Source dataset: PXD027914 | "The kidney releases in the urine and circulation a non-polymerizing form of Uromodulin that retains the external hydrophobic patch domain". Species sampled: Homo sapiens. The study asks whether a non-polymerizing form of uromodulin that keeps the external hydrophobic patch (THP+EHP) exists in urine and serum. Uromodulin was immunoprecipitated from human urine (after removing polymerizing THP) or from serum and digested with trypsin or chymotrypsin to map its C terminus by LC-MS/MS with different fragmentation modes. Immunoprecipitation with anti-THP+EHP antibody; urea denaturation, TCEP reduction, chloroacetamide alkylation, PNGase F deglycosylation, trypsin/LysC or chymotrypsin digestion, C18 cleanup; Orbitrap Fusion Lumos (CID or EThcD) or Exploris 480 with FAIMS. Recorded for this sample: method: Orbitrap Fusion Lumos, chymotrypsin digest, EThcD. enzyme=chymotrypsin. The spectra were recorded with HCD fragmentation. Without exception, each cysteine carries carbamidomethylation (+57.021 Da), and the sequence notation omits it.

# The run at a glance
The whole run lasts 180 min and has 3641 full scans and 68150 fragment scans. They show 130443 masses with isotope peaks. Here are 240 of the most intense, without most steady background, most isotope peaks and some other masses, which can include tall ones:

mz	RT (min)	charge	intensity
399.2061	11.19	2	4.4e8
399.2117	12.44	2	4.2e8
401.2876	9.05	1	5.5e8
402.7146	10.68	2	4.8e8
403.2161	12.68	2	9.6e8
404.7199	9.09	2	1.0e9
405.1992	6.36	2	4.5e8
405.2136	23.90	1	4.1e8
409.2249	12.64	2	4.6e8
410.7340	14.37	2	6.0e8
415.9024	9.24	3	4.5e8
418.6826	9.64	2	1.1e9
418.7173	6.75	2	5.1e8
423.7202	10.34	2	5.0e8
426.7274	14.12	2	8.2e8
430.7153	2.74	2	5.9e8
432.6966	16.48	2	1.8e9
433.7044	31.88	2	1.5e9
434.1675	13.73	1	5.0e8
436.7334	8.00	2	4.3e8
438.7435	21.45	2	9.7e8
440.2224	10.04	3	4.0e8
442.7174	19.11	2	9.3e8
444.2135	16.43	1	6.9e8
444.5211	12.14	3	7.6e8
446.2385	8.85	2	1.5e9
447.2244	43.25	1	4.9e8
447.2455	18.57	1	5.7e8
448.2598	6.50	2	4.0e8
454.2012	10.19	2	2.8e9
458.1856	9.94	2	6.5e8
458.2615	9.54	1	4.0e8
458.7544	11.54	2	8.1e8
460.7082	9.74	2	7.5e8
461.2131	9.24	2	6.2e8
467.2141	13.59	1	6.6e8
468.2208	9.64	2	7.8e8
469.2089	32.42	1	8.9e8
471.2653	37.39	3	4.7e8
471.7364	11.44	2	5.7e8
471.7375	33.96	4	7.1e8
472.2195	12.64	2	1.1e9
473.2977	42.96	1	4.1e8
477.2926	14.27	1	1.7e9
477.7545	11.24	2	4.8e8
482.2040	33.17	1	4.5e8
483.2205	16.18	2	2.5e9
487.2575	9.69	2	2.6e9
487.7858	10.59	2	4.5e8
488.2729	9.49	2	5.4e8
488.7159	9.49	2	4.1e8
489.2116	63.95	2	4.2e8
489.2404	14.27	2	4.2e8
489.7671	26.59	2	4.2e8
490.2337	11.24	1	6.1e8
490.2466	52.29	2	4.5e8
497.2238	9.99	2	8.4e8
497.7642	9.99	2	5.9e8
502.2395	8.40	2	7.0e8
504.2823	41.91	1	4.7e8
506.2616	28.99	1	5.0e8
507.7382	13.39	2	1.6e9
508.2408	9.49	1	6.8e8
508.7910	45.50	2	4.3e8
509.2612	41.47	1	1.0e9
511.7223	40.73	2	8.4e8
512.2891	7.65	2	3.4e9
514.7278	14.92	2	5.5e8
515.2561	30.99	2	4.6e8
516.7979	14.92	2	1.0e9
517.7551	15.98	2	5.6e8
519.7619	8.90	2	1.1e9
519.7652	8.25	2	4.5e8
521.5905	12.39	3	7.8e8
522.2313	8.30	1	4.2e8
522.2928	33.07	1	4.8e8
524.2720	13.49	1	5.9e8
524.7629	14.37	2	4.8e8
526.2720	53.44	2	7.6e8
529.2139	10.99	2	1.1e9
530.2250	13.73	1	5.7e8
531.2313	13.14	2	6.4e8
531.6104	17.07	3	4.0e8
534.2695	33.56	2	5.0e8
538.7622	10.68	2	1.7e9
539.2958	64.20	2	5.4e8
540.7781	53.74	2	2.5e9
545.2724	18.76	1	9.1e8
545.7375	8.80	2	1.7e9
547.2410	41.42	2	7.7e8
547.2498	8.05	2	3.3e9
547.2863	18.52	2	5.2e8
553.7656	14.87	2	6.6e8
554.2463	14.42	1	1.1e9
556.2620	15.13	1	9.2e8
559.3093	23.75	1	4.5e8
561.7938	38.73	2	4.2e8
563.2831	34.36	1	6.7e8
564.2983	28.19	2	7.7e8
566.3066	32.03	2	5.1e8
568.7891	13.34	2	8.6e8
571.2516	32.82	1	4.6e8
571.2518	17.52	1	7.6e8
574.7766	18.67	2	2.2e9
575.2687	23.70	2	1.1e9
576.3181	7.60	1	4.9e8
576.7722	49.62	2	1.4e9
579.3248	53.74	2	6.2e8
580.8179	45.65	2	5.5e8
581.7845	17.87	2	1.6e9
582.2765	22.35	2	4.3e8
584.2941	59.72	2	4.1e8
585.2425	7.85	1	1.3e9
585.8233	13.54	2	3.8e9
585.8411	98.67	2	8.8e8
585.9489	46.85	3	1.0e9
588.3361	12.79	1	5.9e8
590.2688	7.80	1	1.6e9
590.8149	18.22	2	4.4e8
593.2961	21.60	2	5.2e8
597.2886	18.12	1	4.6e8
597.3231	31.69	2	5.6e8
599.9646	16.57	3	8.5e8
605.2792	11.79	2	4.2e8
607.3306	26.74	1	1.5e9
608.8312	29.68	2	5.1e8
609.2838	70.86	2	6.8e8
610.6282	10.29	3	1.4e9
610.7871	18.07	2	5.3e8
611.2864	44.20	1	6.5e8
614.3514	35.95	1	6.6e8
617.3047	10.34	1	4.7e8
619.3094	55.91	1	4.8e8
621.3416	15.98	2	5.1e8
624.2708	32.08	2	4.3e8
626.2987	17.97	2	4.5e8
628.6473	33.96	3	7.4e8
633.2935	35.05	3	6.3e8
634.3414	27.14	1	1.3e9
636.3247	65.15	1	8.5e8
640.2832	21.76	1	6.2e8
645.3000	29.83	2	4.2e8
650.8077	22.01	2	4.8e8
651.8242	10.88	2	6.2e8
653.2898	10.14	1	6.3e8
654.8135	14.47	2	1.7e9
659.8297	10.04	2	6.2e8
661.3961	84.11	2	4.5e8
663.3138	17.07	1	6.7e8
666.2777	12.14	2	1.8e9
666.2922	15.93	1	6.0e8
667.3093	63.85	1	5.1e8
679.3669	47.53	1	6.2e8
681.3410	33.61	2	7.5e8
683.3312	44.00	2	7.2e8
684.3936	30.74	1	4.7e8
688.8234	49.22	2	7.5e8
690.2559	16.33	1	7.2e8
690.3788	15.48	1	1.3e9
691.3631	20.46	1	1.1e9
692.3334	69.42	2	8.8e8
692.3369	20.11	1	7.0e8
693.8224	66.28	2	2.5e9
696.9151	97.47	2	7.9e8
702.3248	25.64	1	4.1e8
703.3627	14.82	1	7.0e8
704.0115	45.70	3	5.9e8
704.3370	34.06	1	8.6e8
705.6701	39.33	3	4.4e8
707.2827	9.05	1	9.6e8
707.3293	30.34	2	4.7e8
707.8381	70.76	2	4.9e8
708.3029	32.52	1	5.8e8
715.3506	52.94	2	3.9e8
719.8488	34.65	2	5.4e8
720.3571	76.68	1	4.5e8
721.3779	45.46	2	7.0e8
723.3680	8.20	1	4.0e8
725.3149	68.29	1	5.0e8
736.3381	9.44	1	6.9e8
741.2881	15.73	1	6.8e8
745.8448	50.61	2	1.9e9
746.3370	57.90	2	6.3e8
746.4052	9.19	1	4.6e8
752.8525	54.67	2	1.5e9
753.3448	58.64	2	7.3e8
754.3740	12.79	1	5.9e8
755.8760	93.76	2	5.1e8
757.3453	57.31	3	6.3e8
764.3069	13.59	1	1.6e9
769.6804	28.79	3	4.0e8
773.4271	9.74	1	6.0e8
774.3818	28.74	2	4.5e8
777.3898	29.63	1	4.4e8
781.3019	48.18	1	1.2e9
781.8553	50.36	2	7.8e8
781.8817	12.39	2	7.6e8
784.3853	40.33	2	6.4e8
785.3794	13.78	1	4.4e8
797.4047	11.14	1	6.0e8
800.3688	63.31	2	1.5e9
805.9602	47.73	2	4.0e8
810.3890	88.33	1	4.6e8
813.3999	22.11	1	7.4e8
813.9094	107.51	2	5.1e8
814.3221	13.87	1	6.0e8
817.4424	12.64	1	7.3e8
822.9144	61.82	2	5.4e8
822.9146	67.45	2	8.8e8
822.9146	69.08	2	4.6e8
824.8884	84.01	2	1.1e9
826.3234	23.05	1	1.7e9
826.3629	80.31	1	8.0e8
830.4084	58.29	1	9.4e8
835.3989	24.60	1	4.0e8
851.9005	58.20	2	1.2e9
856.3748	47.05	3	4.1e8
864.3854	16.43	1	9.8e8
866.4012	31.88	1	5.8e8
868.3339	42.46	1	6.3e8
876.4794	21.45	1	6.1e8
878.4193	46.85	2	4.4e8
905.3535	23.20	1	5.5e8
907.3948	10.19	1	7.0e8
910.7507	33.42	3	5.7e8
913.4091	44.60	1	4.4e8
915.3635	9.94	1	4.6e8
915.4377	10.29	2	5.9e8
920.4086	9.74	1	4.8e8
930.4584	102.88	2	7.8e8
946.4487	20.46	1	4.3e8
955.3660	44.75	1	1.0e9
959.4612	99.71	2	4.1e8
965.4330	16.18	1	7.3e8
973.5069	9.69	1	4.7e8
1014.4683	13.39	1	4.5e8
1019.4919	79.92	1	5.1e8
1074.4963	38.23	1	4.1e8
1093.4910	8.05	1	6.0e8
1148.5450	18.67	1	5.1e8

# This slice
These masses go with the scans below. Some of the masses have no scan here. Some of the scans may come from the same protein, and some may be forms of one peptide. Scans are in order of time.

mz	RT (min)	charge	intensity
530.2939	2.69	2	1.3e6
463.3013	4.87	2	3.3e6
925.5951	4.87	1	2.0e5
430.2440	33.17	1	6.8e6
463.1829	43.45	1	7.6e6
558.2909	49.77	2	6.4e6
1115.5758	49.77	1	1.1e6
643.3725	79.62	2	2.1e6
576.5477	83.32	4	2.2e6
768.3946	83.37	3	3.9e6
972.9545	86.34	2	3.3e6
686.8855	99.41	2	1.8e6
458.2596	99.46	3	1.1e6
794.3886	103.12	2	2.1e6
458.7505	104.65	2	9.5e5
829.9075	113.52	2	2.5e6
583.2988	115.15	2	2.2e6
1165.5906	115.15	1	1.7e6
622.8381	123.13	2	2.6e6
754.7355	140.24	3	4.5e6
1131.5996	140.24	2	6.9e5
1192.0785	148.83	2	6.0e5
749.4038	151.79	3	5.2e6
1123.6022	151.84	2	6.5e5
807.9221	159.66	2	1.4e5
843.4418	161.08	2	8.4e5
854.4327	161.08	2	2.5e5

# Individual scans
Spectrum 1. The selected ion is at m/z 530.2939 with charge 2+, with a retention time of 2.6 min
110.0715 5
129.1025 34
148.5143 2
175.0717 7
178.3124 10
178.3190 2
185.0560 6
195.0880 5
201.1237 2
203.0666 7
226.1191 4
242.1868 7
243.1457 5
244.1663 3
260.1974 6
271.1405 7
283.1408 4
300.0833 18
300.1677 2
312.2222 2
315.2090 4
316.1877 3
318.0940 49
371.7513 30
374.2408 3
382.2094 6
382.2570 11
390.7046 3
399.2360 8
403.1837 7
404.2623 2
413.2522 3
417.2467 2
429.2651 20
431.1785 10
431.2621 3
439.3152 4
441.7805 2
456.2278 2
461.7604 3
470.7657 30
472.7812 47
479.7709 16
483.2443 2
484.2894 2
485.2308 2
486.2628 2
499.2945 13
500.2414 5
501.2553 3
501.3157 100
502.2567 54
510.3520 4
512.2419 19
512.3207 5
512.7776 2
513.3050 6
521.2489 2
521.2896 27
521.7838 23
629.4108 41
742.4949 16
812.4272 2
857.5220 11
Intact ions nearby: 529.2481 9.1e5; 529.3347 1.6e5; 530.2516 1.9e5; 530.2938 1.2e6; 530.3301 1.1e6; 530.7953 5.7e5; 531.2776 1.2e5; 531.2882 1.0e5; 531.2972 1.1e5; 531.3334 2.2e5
Fragment assignments: y3 (404.2623), y4 (501.3157), y5 (629.4108), y5²⁺ (315.2090), y6 (742.4949), y6²⁺ (371.7513), y7 (857.5220), y7²⁺ (429.2651), y8²⁺ (472.7812), b2 (203.0666), b3 (318.0940), b4 (431.1785), b7 (812.4272), b8²⁺ (470.7657), y4-NH3 (484.2894), b2-H2O (185.0560), b3-H2O (300.0833), b8-H2O²⁺ (461.7604), a2 (175.0717), a4 (403.1837), parent-H2O²⁺ (521.2896), parent-NH3²⁺ (521.7838), internal LK (242.1868), internal KPR (382.2570), internal KPRK (510.3520)
Interpretation: DSDLKPRKT
Assignment confidence: 0.99

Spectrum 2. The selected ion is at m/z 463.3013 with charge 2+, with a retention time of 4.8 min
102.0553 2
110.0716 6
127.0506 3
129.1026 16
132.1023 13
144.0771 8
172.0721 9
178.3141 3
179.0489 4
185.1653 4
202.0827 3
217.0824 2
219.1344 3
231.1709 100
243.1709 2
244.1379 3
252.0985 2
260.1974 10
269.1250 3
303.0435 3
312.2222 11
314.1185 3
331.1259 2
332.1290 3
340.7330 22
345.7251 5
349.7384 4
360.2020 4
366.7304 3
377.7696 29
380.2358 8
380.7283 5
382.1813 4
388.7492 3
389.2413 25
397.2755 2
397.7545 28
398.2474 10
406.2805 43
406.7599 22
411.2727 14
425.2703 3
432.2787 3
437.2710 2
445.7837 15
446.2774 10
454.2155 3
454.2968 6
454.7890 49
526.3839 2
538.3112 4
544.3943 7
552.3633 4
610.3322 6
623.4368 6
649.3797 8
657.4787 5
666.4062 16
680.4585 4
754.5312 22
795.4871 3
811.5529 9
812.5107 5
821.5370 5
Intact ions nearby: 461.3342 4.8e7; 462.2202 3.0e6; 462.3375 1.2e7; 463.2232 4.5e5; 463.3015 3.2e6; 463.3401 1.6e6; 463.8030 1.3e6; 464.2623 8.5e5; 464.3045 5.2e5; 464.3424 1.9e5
Fragment assignments: y1 (132.1023), y2 (260.1974), y4 (544.3943), y5 (657.4787), y6 (754.5312), y6²⁺ (377.7696), y7 (811.5529), y7²⁺ (406.2805), b2 (172.0721), b3 (269.1250), b5 (538.3112), b6 (666.4062), b7²⁺ (397.7545), y2-NH3 (243.1709), y4-H2O (526.3839), b3-NH3 (252.0985), b6-NH3 (649.3797), b7-H2O²⁺ (388.7492), b7-NH3²⁺ (389.2413), a2 (144.0771), parent-H2O²⁺ (454.2968), parent-NH3²⁺ (454.7890), internal PIRKK (623.4368)
Interpretation: NGPIRKKL
Assignment confidence: 0.99

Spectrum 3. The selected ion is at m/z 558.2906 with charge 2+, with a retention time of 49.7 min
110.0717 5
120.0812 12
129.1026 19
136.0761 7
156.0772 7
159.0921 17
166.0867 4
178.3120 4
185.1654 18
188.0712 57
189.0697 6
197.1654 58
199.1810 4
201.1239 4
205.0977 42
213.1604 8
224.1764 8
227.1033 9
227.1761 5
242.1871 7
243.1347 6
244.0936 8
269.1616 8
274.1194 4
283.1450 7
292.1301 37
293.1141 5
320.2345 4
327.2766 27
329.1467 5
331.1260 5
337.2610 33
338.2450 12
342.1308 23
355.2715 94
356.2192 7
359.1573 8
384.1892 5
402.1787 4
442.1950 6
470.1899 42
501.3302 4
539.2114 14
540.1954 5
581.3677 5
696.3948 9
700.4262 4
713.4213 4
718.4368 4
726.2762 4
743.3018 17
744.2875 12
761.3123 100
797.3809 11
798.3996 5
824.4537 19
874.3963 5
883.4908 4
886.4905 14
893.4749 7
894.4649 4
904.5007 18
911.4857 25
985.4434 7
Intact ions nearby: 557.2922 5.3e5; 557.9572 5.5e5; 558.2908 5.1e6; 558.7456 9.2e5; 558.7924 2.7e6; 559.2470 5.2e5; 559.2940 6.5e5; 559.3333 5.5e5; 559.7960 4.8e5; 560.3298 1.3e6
Fragment assignments: y1 (205.0977), y2 (292.1301), y6 (761.3123), y7 (874.3963), b2 (242.1871), b3 (355.2715), b5 (581.3677), b6 (696.3948), b7 (824.4537), b8 (911.4857), y2-H2O (274.1194), y3-H2O (402.1787), y6-H2O (743.3018), y6-NH3 (744.2875), b2-H2O (224.1764), b3-H2O (337.2610), b3-NH3 (338.2450), b8-H2O (893.4749), b8-NH3 (894.4649), a3 (327.2766), a8 (883.4908), internal II-CO (199.1810), internal PE (227.1033), internal II (227.1761), internal DQ (244.0936), internal DQS (331.1260), internal PED (342.1308), internal PEDQ (470.1899), immonium W (159.0921)
Interpretation: KIIPEDQSW
Assignment confidence: 0.99

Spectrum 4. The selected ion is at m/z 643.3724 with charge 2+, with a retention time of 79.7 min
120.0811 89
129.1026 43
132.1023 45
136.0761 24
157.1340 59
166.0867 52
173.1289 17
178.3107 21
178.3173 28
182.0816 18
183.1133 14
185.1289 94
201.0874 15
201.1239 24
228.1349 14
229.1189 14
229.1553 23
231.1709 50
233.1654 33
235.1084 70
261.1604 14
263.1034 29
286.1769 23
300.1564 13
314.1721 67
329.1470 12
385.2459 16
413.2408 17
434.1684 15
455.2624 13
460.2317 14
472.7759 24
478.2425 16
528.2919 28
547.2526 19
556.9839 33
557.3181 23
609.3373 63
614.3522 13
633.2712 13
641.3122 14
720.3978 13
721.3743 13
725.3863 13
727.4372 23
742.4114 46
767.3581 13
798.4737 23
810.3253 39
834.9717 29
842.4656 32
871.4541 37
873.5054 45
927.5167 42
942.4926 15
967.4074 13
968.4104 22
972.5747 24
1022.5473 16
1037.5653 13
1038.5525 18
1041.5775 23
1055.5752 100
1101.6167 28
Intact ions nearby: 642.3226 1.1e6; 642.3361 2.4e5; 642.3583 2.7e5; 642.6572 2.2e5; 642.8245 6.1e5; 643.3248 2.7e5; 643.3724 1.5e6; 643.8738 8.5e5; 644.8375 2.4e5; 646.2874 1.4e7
Fragment assignments: y1 (132.1023), y2 (231.1709), y8 (873.5054), y9 (972.5747), y10 (1101.6167), b2 (185.1289), b3 (314.1721), b4 (413.2408), b7 (727.4372), b8 (798.4737), b9 (927.5167), b10 (1055.5752), b10²⁺ (528.2919), b10-H2O (1037.5653), b10-NH3 (1038.5525), a2 (157.1340), a3 (286.1769), a4 (385.2459), internal AEV (300.1564), internal AEQ (329.1470)
Interpretation: LAEVSKVAEQVL
Assignment confidence: 0.99

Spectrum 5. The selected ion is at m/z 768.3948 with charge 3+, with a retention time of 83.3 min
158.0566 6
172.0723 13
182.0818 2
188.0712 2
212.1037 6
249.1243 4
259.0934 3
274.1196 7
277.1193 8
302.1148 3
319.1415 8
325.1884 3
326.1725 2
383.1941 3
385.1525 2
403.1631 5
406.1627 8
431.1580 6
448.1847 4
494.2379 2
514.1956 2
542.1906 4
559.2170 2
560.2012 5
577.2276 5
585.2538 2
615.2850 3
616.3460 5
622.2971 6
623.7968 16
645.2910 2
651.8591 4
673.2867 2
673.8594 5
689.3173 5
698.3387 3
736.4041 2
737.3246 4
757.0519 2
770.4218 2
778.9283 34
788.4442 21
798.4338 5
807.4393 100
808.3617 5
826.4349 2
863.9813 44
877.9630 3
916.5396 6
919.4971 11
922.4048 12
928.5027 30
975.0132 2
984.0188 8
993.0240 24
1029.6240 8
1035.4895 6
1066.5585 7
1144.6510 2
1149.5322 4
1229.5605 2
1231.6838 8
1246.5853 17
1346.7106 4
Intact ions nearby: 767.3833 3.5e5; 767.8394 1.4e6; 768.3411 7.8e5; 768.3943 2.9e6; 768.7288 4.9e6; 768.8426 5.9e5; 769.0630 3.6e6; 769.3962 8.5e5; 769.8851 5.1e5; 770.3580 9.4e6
Fragment assignments: y6 (788.4442), y7 (916.5396), y8 (1029.6240), y9 (1144.6510), y10 (1231.6838), y10²⁺ (616.3460), y11 (1346.7106), y11²⁺ (673.8594), y13²⁺ (778.9283), y14²⁺ (807.4393), y15²⁺ (863.9813), y16²⁺ (928.5027), y17²⁺ (993.0240), y18²⁺ (1066.5585), b2 (172.0723), b3 (319.1415), b4 (448.1847), b5 (577.2276), y14-H2O²⁺ (798.4338), y16-H2O²⁺ (919.4971), y17-H2O²⁺ (984.0188), b3-NH3 (302.1148), b4-NH3 (431.1580), b5-H2O (559.2170), b5-NH3 (560.2012), b6-NH3 (673.2867), internal FE-CO (249.1243), internal EE (259.0934), internal FE (277.1193), internal PLD (326.1725), internal GPLD (383.1941), internal FEE (406.1627)
Interpretation: GNFEEIGPLDSDLKPRKTTW
Assignment confidence: 0.99

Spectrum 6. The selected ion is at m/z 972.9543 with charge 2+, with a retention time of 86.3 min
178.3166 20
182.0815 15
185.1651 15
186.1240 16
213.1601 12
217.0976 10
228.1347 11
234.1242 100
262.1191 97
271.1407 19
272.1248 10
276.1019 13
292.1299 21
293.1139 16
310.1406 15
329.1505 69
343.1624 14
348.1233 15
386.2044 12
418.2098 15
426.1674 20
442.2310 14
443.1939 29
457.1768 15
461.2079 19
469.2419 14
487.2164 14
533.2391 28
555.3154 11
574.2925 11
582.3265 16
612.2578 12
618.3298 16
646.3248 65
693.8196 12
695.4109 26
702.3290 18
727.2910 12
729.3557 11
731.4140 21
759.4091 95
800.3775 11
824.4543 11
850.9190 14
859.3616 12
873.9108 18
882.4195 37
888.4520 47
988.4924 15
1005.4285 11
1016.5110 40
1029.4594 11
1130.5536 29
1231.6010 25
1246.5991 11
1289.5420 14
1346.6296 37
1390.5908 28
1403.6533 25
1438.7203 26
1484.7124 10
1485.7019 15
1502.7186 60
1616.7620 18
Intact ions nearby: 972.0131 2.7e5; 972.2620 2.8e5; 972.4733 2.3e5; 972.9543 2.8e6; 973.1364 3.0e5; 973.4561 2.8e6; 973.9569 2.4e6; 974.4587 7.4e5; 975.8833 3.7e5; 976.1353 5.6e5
Fragment assignments: y1 (182.0815), y2 (329.1505), y3 (443.1939), b2 (186.1240), b4 (386.2044), b5 (533.2391), b6 (646.3248), b7 (759.4091), b8 (888.4520), b9 (1016.5110), b10 (1130.5536), b11 (1231.6010), b12 (1346.6296), b13 (1403.6533), b13²⁺ (702.3290), b14 (1502.7186), b15 (1616.7620), b16²⁺ (882.4195), y3-NH3 (426.1674), b5-CH4SO (469.2419), b6-CH4SO (582.3265), b7-CH4SO (695.4109), b8-CH4SO (824.4543), b13-NH3²⁺ (693.8196), b14-CH4SO (1438.7203), b14-H2O (1484.7124), b14-NH3 (1485.7019), b15-NH3²⁺ (800.3775), b16-NH3²⁺ (873.9108), a6 (618.3298), a7 (731.4140), internal NF-CO (234.1242), internal NF (262.1191), internal GVN (271.1407), internal DGV (272.1248), internal AEM(+15.99) (348.1233), internal GVNF (418.2098), internal AEM(+15.99)I (461.2079)
Interpretation: GKAEM(+15.99)IIEQNTDGVNFY
Assignment confidence: 0.99

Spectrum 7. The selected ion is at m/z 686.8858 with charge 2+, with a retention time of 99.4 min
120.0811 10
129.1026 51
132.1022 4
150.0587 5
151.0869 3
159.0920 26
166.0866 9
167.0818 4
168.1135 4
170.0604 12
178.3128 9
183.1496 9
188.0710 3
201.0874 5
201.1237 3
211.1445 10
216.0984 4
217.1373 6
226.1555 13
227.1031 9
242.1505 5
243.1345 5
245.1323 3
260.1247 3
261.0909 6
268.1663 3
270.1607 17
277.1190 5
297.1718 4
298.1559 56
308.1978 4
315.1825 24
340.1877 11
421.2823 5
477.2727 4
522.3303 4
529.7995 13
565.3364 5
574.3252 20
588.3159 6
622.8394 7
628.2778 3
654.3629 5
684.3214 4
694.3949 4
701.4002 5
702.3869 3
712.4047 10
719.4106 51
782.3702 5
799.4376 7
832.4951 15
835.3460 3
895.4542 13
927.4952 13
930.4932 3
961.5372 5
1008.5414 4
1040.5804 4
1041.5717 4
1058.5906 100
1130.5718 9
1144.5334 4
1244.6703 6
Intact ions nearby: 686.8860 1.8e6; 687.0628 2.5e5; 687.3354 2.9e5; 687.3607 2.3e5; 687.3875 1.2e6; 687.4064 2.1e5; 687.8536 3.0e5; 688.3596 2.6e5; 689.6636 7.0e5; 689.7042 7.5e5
Fragment assignments: y1 (132.1022), y6 (719.4106), y7 (832.4951), y8 (961.5372), y9 (1058.5906), y9²⁺ (529.7995), y10 (1244.6703), y10²⁺ (622.8394), b2 (315.1825), b5 (654.3629), y2-H2O (242.1505), y2-NH3 (243.1345), y6-H2O (701.4002), y6-NH3 (702.3869), y9-H2O (1040.5804), y9-NH3 (1041.5717), b2-H2O (297.1718), b2-NH3 (298.1559), internal LP-CO (183.1496), internal LP (211.1445), internal SQ (216.0984), internal PK (226.1555), internal PE (227.1031), internal PEL (340.1877), internal PELPK (565.3364), internal PKFSQ (588.3159), internal PELPKF (712.4047), immonium F (120.0811), immonium W (159.0920)
Interpretation: KWPELPKFSQL
Assignment confidence: 0.99

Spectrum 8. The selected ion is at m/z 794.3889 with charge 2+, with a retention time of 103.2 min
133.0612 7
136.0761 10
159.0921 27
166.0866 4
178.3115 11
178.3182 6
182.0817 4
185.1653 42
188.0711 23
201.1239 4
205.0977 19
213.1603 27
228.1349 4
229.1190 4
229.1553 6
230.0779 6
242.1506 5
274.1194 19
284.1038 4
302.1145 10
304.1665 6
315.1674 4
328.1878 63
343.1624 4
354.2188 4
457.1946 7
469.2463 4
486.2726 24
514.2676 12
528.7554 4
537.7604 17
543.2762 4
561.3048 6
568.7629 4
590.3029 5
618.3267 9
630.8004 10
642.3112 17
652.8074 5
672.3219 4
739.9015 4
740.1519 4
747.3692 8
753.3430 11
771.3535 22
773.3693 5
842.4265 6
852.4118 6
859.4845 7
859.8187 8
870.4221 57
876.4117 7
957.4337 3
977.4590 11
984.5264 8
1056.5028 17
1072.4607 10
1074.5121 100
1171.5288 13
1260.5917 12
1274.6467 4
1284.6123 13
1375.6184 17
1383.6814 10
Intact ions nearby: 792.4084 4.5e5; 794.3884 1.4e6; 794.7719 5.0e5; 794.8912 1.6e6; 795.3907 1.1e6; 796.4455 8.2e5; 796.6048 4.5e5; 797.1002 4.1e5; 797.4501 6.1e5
Fragment assignments: y1 (205.0977), y2 (304.1665), y4 (561.3048), y5 (618.3267), y6 (747.3692), y7 (876.4117), y8 (977.4590), y9 (1074.5121), y9²⁺ (537.7604), y10 (1260.5917), y10²⁺ (630.8004), y11 (1375.6184), b2 (213.1603), b3 (328.1878), b4 (514.2676), b11 (1284.6123), b12 (1383.6814), y9-H2O (1056.5028), y9-H2O²⁺ (528.7554), a2 (185.1653), a4 (486.2726), internal ID-CO (201.1239), internal ID (229.1190), internal DW-CO (274.1194), internal DW (302.1145), internal EGK (315.1674), internal PTEE (457.1946), internal PTEEGK (642.3112), immonium W (159.0921)
Interpretation: VIDWPTEEGKEVW
Assignment confidence: 0.99

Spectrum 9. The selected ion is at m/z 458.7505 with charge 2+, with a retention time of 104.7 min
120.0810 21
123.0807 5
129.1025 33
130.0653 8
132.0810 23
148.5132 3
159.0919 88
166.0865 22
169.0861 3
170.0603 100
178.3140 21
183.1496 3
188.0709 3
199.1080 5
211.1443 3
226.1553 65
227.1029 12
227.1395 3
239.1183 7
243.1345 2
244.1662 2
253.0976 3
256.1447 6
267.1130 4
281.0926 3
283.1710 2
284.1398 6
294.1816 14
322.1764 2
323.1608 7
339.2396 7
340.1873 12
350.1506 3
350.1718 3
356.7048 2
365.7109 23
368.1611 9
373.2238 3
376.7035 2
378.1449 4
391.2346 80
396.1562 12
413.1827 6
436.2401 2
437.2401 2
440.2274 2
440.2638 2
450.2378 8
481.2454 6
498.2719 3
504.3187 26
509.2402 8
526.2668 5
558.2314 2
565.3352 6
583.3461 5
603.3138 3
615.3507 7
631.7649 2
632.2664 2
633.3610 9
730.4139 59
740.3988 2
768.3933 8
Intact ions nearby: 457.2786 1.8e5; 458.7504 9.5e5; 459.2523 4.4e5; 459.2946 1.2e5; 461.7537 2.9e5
Fragment assignments: y1 (166.0865), y2 (294.1816), y3 (391.2346), y4 (504.3187), y5 (633.3610), y6 (730.4139), y6²⁺ (365.7109), b2 (284.1398), b3 (413.1827), b4 (526.2668), y3-H2O (373.2238), y5-H2O (615.3507), y6-H2O²⁺ (356.7048), a2 (256.1447), a4 (498.2719), parent-NH3²⁺ (450.2378), internal LP-CO (183.1496), internal PE-CO (199.1080), internal LP (211.1443), internal PK (226.1553), internal PE (227.1029), internal EL (243.1345), internal PEL-H2O (322.1764), internal LPK (339.2396), internal PEL (340.1873), internal PELP (437.2401), internal PELPK (565.3352), immonium F (120.0810), immonium W (159.0919)
Interpretation: WPELPKF
Assignment confidence: 0.99

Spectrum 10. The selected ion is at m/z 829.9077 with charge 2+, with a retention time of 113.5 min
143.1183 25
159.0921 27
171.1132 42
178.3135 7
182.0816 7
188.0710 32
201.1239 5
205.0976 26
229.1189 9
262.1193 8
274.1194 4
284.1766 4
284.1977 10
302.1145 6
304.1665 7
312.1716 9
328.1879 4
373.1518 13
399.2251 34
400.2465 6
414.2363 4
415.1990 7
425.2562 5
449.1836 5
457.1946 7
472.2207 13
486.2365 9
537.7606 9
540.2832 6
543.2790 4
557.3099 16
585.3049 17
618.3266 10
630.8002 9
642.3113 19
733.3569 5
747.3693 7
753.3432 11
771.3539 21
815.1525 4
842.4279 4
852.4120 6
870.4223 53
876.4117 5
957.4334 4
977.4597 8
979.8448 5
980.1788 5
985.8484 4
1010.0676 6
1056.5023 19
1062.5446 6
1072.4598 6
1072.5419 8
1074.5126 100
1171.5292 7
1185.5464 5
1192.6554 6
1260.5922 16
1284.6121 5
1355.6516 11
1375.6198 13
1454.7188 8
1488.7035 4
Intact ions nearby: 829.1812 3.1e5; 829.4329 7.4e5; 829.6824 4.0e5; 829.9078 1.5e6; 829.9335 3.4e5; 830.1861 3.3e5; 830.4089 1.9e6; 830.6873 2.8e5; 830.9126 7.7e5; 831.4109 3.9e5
Relative to scan 8, the neutral mass is about 71.04 Da heavier. The peaks in common include scan 8's y6, y7, y8, y9, y9²⁺, y10, y10²⁺ and y11. Shifted by that mass: that scan's b2 to 284.1977 (b3 here), b3 to 399.2251 (b4 here), b4 to 585.3049 (b5 here), b11 to 1355.6516 (b12 here), b12 to 1454.7188 (b13 here).
Fragment assignments: y1 (205.0976), y2 (304.1665), y5 (618.3266), y6 (747.3693), y7 (876.4117), y8 (977.4597), y9 (1074.5126), y9²⁺ (537.7606), y10 (1260.5922), y10²⁺ (630.8002), y11 (1375.6198), y12 (1488.7035), b2 (171.1132), b3 (284.1977), b4 (399.2251), b5 (585.3049), b12 (1355.6516), b13 (1454.7188), y3-H2O (415.1990), y9-H2O (1056.5023), a2 (143.1183), a5 (557.3099), internal ID-CO (201.1239), internal ID (229.1189), internal DW-CO (274.1194), internal DW (302.1145), internal VID (328.1879), internal GKEV (414.2363), internal PTEE (457.1946), internal PTEEGK (642.3113), immonium W (159.0921)
Interpretation: AVIDWPTEEGKEVW
Assignment confidence: 0.99

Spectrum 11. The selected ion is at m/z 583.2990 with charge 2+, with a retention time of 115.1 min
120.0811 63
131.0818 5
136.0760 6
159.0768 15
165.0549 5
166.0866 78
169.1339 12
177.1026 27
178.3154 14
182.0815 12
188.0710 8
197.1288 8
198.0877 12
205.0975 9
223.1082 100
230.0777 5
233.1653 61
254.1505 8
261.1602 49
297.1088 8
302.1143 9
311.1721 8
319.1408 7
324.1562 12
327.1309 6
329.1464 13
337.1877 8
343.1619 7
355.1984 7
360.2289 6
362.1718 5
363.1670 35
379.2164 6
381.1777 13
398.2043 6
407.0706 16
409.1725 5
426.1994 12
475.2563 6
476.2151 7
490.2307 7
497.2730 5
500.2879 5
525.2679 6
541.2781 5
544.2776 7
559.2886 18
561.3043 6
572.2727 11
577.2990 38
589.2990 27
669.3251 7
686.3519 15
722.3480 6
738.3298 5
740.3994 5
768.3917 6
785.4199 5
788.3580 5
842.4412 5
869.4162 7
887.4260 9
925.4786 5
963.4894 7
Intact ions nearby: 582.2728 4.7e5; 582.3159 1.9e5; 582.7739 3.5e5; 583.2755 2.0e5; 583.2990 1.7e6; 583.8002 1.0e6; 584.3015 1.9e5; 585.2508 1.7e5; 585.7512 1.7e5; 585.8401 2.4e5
Fragment assignments: y1 (166.0866), y2 (223.1082), y3 (324.1562), y4 (381.1777), y6 (577.2990), b2 (261.1602), b3 (360.2289), b4 (475.2563), b5 (589.2990), b6 (686.3519), b7 (785.4199), b8 (842.4412), y2-H2O (205.0975), y4-H2O (363.1670), y6-H2O (559.2886), y8-H2O (788.3580), y9-H2O (887.4260), b5-NH3 (572.2727), b6-NH3 (669.3251), b7-NH3 (768.3917), b9-H2O (925.4786), a2 (233.1653), a5 (561.3043), internal GT-CO (131.0818), internal GT (159.0768), internal PV-CO (169.1339), internal PV (197.1288), internal DN (230.0777), internal PVG (254.1505), internal NPV (311.1721), internal DNP (327.1309), internal VDN (329.1464), internal PVGT (355.1984), internal FVD (362.1718), internal VDNP (426.1994), internal FVDN (476.2151), immonium F (120.0811)
Interpretation: LFVDNPVGTGF
Assignment confidence: 0.99

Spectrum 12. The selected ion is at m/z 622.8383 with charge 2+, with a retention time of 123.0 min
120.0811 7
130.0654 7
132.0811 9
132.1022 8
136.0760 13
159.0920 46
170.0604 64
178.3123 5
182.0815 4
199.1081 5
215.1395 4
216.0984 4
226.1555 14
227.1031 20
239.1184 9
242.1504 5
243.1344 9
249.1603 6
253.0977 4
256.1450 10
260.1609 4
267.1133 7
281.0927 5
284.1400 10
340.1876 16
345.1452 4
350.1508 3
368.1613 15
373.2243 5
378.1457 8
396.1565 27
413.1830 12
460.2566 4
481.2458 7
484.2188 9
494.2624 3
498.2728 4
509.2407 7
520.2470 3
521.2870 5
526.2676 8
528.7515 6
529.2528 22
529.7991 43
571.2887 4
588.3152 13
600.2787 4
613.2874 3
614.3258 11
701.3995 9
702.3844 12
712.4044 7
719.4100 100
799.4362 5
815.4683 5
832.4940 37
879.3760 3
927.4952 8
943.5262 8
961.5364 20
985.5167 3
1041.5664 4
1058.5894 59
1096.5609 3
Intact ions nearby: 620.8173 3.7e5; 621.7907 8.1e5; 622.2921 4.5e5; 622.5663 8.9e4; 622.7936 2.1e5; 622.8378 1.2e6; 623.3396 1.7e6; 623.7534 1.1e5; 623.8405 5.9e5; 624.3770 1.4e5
Against scan 7, this peptide measures about 128.10 Da lighter. Recurring here: scan 7's y1, y6, y7, y8, y9 and y9²⁺. Shifted by that mass: scan 7's b5 to 526.2676 (b4 here).
Fragment assignments: y1 (132.1022), y2 (260.1609), y4 (494.2624), y6 (719.4100), y7 (832.4940), y8 (961.5364), y9 (1058.5894), y9²⁺ (529.7991), b2 (284.1400), b3 (413.1830), b4 (526.2676), b8 (985.5167), y2-H2O (242.1504), y2-NH3 (243.1344), y6-H2O (701.3995), y6-NH3 (702.3844), y7-NH3 (815.4683), y8-H2O (943.5262), y9-NH3 (1041.5664), y9-NH3²⁺ (521.2870), a2 (256.1450), a4 (498.2728), parent-NH3²⁺ (614.3258), internal PE-CO (199.1081), internal SQ (216.0984), internal PK (226.1555), internal PE (227.1031), internal PEL (340.1876), internal PKF (373.2243), internal PKFS (460.2566), internal PKFSQ (588.3152), internal PELPKF (712.4044), immonium F (120.0811), immonium W (159.0920)
Interpretation: WPELPKFSQL
Assignment confidence: 0.99

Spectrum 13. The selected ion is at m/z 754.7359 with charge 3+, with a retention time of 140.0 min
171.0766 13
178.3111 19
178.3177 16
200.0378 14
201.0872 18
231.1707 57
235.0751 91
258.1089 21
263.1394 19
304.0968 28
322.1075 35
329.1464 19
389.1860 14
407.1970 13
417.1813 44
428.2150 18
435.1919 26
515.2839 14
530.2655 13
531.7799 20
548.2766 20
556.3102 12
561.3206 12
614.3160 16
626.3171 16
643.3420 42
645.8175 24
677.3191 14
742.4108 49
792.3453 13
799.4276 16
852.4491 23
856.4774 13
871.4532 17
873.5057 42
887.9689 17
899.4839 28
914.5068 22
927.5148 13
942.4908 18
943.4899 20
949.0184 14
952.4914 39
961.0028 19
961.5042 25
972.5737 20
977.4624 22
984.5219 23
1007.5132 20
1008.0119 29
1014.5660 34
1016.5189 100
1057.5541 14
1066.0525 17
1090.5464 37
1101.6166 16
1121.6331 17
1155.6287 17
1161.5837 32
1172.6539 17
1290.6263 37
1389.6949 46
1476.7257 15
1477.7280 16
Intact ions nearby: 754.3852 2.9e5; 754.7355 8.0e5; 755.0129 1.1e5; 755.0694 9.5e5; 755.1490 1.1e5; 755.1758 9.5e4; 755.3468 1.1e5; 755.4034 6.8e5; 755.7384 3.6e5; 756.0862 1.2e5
Against scan 4, the neutral mass is about 976.46 Da heavier. The peaks in common include scan 4's y2, y8, y9 and y10. Shifted by that mass, divided by the ion's charge: that scan's b2 to 1161.5837 (b11 here), b3 to 1290.6263 (b12 here), b4 to 1389.6949 (b13 here), b10²⁺ to 1016.5189 (b19²⁺ here).
Fragment assignments: y2 (231.1707), y8 (873.5057), y9 (972.5737), y10 (1101.6166), y11 (1172.6539), y17²⁺ (914.5068), y19²⁺ (1014.5660), b2 (235.0751), b3 (322.1075), b4 (435.1919), b5 (548.2766), b6 (677.3191), b7 (792.3453), b9 (977.4624), b10 (1090.5464), b11 (1161.5837), b12 (1290.6263), b12²⁺ (645.8175), b13 (1389.6949), b14 (1476.7257), b16²⁺ (852.4491), b17²⁺ (887.9689), b18²⁺ (952.4914), b19²⁺ (1016.5189), b20²⁺ (1066.0525), y8-NH3 (856.4774), y11-NH3 (1155.6287), b2-CH4SO (171.0766), b3-CH4SO (258.1089), b3-H2O (304.0968), b4-H2O (417.1813), b5-H2O (530.2655), b18-H2O²⁺ (943.4899), b19-H2O²⁺ (1007.5132), b19-NH3²⁺ (1008.0119), a4 (407.1970), internal AE (201.0872), internal AEQ (329.1464), internal VAEQ (428.2150), b14 isotope (1477.7280)
Interpretation: SM(+15.99)SLLEDKGLAEVSKVAEQVL
Assignment confidence: 0.99

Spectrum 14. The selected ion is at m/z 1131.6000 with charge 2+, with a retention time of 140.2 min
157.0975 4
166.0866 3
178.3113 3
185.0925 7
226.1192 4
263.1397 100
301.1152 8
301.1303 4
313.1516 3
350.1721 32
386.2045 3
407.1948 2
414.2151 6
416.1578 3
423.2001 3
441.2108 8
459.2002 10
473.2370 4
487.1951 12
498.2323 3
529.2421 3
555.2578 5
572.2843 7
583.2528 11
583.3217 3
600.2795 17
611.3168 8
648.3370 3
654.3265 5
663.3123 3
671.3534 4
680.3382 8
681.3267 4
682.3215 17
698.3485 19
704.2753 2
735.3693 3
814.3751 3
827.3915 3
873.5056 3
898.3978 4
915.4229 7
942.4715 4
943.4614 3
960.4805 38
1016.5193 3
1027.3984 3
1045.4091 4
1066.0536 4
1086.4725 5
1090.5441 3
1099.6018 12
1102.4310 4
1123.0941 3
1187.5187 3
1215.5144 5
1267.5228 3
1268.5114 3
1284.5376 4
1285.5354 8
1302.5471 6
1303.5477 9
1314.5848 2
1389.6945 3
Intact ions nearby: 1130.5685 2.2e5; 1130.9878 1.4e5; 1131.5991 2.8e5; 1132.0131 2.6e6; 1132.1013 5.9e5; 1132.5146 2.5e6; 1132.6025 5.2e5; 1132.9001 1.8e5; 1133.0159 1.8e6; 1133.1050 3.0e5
The same neutral mass as scan 13, at another charge and at about the same time. Shared peaks include scan 13's b10, b13, b19²⁺, b20²⁺ and y8.
Fragment assignments: y8 (873.5056), b10 (1090.5441), b13 (1389.6945), b19²⁺ (1016.5193), b20²⁺ (1066.0536), parent-CH4SO²⁺ (1099.6018), parent-NH3²⁺ (1123.0941)
Interpretation: SM(+15.99)SLLEDKGLAEVSKVAEQVL
Assignment confidence: 0.60
Competing matches: something else (prob. 0.40)

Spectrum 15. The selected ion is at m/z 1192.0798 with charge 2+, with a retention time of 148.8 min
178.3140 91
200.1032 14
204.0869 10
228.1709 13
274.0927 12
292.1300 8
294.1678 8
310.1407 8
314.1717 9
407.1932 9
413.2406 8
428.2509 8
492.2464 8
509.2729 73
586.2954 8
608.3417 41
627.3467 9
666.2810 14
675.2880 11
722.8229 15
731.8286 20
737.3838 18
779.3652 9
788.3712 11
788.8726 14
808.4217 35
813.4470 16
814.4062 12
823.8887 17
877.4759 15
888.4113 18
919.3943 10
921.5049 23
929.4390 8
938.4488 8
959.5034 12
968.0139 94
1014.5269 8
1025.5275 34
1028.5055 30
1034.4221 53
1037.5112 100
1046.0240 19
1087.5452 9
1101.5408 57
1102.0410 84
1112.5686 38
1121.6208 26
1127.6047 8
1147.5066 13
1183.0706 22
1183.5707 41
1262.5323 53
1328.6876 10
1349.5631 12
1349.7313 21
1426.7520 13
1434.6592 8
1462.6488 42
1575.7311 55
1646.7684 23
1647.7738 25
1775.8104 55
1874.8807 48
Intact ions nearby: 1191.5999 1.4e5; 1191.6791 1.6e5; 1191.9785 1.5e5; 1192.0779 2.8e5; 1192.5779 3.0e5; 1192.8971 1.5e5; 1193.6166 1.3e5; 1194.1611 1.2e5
Fragment assignments: no ion series assigned
Interpretation: no reliable match

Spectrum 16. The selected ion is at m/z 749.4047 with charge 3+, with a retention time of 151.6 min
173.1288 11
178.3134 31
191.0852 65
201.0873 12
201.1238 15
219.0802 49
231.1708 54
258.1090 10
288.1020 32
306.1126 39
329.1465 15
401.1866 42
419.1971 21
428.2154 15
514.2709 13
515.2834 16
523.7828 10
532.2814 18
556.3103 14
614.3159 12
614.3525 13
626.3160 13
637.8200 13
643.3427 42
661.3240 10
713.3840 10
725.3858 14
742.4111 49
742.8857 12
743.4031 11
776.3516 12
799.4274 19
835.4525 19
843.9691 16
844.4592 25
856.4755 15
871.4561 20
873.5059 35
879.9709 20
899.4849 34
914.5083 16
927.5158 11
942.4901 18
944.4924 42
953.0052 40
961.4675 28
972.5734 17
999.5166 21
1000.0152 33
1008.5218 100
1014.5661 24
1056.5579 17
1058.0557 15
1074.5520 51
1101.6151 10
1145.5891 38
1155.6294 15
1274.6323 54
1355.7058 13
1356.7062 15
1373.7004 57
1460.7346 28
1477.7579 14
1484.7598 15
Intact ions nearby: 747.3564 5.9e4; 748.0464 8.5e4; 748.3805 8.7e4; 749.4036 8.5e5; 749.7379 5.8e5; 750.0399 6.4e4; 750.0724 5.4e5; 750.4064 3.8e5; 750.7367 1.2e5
Relative to scan 13, the neutral mass is about 15.99 Da lighter. The peaks in common include scan 13's y2, y8, y9, y10, y17²⁺ and y19²⁺. Shifted by that mass: scan 13's b2 to 219.0802, b3 to 306.1126, b4 to 419.1971, b5 to 532.2814, b6 to 661.3240.
Fragment assignments: y2 (231.1708), y8 (873.5059), y9 (972.5734), y10 (1101.6151), y17²⁺ (914.5083), y19²⁺ (1014.5661), b2 (219.0802), b3 (306.1126), b4 (419.1971), b5 (532.2814), b6 (661.3240), b7 (776.3516), b9 (961.4675), b10 (1074.5520), b11 (1145.5891), b12 (1274.6323), b12²⁺ (637.8200), b13 (1373.7004), b14 (1460.7346), b16²⁺ (844.4592), b17²⁺ (879.9709), b18²⁺ (944.4924), b19²⁺ (1008.5218), b20²⁺ (1058.0557), y8-NH3 (856.4755), y11-NH3 (1155.6294), b3-H2O (288.1020), b4-H2O (401.1866), b5-H2O (514.2709), b16-H2O²⁺ (835.4525), b17-NH3²⁺ (871.4561), b19-H2O²⁺ (999.5166), b19-NH3²⁺ (1000.0152), a2 (191.0852), parent-H2O³⁺ (743.4031), internal SL-CO (173.1288), internal AE (201.0873), internal SL (201.1238), internal EQ (258.1090), internal AEQ (329.1465), internal VAEQ (428.2154)
Interpretation: SMSLLEDKGLAEVSKVAEQVL
Assignment confidence: 0.99

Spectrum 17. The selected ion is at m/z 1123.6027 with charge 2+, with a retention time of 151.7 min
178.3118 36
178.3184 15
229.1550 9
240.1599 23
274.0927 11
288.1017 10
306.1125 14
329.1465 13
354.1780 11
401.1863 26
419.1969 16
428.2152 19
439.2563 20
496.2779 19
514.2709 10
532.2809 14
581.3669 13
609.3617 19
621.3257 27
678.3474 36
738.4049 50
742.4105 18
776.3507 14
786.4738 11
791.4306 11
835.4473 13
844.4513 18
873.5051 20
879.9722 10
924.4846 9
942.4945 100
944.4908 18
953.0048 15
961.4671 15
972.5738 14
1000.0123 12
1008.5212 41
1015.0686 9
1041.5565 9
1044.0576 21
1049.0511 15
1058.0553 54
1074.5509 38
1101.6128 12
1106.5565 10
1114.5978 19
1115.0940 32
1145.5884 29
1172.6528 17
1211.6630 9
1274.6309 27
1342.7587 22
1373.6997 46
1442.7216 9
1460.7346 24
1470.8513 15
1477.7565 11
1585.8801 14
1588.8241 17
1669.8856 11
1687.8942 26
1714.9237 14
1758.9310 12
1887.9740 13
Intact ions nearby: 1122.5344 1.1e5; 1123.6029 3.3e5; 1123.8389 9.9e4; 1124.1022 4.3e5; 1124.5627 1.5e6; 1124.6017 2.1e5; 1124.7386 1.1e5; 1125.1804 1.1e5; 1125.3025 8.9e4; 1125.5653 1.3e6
Same neutral mass as scan 16, at another charge and at about the same time. The peaks in common include that scan's b16²⁺, b17²⁺, b18²⁺, b19²⁺, b20²⁺, y8, y9 and y10.
Fragment assignments: y7 (786.4738), y8 (873.5051), y9 (972.5738), y10 (1101.6128), y11 (1172.6528), y13 (1342.7587), y14 (1470.8513), y15 (1585.8801), y16 (1714.9237), b3 (306.1125), b4 (419.1969), b5 (532.2809), b7 (776.3507), b9 (961.4671), b10 (1074.5509), b11 (1145.5884), b12 (1274.6309), b13 (1373.6997), b14 (1460.7346), b15 (1588.8241), b16 (1687.8942), b16²⁺ (844.4513), b17 (1758.9310), b17²⁺ (879.9722), b18 (1887.9740), b18²⁺ (944.4908), b19²⁺ (1008.5212), b20²⁺ (1058.0553), b3-H2O (288.1017), b4-H2O (401.1863), b5-H2O (514.2709), b13-H2O²⁺ (678.3474), b14-H2O (1442.7216), b16-H2O (1669.8856), b16-H2O²⁺ (835.4473), b19-NH3²⁺ (1000.0123), b20-H2O²⁺ (1049.0511), parent-H2O²⁺ (1114.5978), parent-NH3²⁺ (1115.0940), internal AEQ (329.1465), internal VAEQ (428.2152)
Interpretation: SMSLLEDKGLAEVSKVAEQVL
Assignment confidence: 0.99

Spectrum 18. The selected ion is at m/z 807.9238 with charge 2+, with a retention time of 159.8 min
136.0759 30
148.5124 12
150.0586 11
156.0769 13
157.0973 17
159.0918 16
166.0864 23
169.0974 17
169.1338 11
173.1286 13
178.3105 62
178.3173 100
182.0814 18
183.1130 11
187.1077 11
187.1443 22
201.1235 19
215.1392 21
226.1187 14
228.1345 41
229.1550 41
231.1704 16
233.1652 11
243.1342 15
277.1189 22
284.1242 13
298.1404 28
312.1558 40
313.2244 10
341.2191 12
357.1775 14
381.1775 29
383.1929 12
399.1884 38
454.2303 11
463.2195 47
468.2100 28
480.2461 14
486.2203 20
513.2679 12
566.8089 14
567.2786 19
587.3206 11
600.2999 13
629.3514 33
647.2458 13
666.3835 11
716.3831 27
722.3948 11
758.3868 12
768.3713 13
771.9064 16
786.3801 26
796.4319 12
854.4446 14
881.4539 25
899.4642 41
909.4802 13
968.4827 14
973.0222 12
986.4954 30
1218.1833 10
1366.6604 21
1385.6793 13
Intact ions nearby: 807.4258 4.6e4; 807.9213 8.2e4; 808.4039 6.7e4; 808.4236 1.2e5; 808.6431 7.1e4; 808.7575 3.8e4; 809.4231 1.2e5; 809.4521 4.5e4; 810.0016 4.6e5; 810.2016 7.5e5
Fragment assignments: y2 (231.1704), y6 (629.3514), y7 (716.3831), b2 (157.0973), b3 (228.1345), b4 (341.2191), b6 (513.2679), b7 (600.2999), b8 (786.3801), b9 (899.4642), b10 (986.4954), b8-H2O (768.3713), b9-H2O (881.4539), b10-H2O (968.4827), b14-H2O (1366.6604), a4 (313.2244), a8 (758.3868), internal PVD (312.1558), internal ALGD (357.1775), internal SPVD (399.1884), immonium W (159.0918)
Interpretation: GVALGDSWISPVDSVL
Assignment confidence: 0.99

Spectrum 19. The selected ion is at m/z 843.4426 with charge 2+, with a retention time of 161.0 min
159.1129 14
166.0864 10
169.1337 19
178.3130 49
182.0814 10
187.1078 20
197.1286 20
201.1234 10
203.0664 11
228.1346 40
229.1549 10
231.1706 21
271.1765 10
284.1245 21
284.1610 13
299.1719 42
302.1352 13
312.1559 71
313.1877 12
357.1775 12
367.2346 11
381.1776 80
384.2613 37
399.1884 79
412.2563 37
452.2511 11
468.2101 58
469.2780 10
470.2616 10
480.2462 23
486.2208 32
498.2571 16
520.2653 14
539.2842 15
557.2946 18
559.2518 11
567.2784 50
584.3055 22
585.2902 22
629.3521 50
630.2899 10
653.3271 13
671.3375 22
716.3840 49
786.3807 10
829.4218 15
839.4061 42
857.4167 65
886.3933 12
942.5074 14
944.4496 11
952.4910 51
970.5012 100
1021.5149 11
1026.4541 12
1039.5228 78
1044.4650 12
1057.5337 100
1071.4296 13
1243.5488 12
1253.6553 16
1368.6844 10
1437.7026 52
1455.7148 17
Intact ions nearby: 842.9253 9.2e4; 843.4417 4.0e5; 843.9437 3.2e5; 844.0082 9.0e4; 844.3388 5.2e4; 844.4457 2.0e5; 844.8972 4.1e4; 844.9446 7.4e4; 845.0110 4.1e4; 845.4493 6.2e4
Against scan 18, this peptide measures about 71.04 Da heavier. Recurring here: scan 18's y2, y6 and y7. Moved by the same mass: that scan's b2 to 228.1346 (b3 here), b3 to 299.1719 (b4 here), b4 to 412.2563 (b5 here), b6 to 584.3055 (b7 here), b7 to 671.3375 (b8 here).
Fragment assignments: y2 (231.1706), y6 (629.3521), y7 (716.3840), b3 (228.1346), b4 (299.1719), b5 (412.2563), b6 (469.2780), b7 (584.3055), b8 (671.3375), b9 (857.4167), b10 (970.5012), b11 (1057.5337), b13 (1253.6553), b14 (1368.6844), b15 (1455.7148), b8-H2O (653.3271), b9-H2O (839.4061), b10-H2O (952.4910), b11-H2O (1039.5228), b15-H2O (1437.7026), a4 (271.1765), a5 (384.2613), a9 (829.4218), a10 (942.5074), internal SV-CO (159.1129), internal PV-CO (169.1337), internal SV (187.1078), internal PV (197.1286), internal IS (201.1234), internal DS (203.0664), internal VDS-H2O (284.1245), internal SPV (284.1610), internal VDS (302.1352), internal PVD (312.1559), internal ALGD (357.1775), internal SPVD (399.1884), internal PVDSV (498.2571)
Interpretation: AGVALGDSWISPVDSVL
Assignment confidence: 0.99

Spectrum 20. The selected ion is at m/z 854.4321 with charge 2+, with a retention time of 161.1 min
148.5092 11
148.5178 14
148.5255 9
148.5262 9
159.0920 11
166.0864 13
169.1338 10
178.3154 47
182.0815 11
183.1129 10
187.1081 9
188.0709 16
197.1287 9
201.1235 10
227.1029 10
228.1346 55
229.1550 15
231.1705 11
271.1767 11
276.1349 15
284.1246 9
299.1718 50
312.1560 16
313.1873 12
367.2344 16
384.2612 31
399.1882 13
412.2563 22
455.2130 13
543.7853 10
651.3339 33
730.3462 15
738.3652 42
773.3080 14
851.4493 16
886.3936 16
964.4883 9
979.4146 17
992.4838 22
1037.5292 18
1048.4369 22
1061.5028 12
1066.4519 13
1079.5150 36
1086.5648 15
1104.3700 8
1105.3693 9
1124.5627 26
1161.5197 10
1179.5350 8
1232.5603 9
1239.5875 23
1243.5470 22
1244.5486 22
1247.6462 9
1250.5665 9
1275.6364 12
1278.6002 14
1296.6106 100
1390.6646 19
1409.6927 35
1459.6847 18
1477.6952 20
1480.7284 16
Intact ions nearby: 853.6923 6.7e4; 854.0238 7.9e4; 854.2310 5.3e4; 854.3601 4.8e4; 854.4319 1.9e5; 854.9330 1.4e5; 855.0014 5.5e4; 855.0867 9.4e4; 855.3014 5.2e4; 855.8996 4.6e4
Against scan 19, this peptide measures about 21.98 Da heavier. The peaks in common include scan 19's b3, b4, b5 and y2. Shifted by that mass: that scan's b14 to 1390.6646, b15 to 1477.6952, y6 to 651.3339, y7 to 738.3652.
Fragment assignments: y2 (231.1705), y4 (455.2130), y6 (651.3339), y7 (738.3652), y8 (851.4493), y9 (1037.5292), y10 (1124.5627), y11 (1239.5875), y12 (1296.6106), y13 (1409.6927), y14 (1480.7284), b3 (228.1346), b4 (299.1718), b5 (412.2563), b14 (1390.6646), b15 (1477.6952), y12-H2O (1278.6002), b15-H2O (1459.6847), a4 (271.1767), a5 (384.2612), internal PV-CO (169.1338), internal IS-H2O (183.1129), internal SV (187.1081), internal PV (197.1287), internal IS (201.1235), immonium W (159.0920)
Interpretation: AGVALGDSWISPVDSVL, carrying a sodium ion in place of a proton (+21.982 Da) at an undetermined site
Assignment confidence: 0.90

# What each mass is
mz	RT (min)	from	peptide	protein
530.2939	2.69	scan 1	DSDLKPRKT	SCPEP1
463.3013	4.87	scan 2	NGPIRKKL	SCPEP1
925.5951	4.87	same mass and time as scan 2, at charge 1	NGPIRKKL	SCPEP1
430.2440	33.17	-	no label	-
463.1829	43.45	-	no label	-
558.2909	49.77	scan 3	KIIPEDQSW	SCPEP1
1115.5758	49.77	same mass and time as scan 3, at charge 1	KIIPEDQSW	SCPEP1
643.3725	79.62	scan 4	LAEVSKVAEQVL	SCPEP1
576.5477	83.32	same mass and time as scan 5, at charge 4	GNFEEIGPLDSDLKPRKTTW	SCPEP1
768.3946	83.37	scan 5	GNFEEIGPLDSDLKPRKTTW	SCPEP1
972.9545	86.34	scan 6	GKAEM(+15.99)IIEQNTDGVNFY	SCPEP1
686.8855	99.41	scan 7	KWPELPKFSQL	SCPEP1
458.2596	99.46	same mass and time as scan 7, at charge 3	KWPELPKFSQL	SCPEP1
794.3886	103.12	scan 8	VIDWPTEEGKEVW	SCPEP1
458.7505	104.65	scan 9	WPELPKF	SCPEP1
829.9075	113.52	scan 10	AVIDWPTEEGKEVW	SCPEP1
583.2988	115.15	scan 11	LFVDNPVGTGF	SCPEP1
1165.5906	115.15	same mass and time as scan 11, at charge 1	LFVDNPVGTGF	SCPEP1
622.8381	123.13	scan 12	WPELPKFSQL	SCPEP1
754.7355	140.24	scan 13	SM(+15.99)SLLEDKGLAEVSKVAEQVL	SCPEP1
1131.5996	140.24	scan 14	SM(+15.99)SLLEDKGLAEVSKVAEQVL (uncertain)	SCPEP1, if the peptide is right
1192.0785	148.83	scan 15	no label	-
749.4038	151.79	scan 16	SMSLLEDKGLAEVSKVAEQVL	SCPEP1
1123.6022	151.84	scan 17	SMSLLEDKGLAEVSKVAEQVL	SCPEP1
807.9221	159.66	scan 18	GVALGDSWISPVDSVL	SCPEP1
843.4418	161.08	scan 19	AGVALGDSWISPVDSVL	SCPEP1
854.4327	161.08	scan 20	AGVALGDSWISPVDSVL with a sodium ion in place of a proton (+21.982 Da) (unlocalised)	SCPEP1

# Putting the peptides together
- Scans 1, 2, 3, 4, 5, 6, 7, 8, 9, 10, 11, 12, 13, 16, 17, 18, 19 and 20: 15 peptides of Retinoid-inducible serine carboxypeptidase (SCPEP1, Q9HB40). These scans cover residues 27-40, 86-105, 112-122, 194-210, 218-238, 254-270, 314-330 and 387-397 of its 452 residues. Scan 14 may belong here too.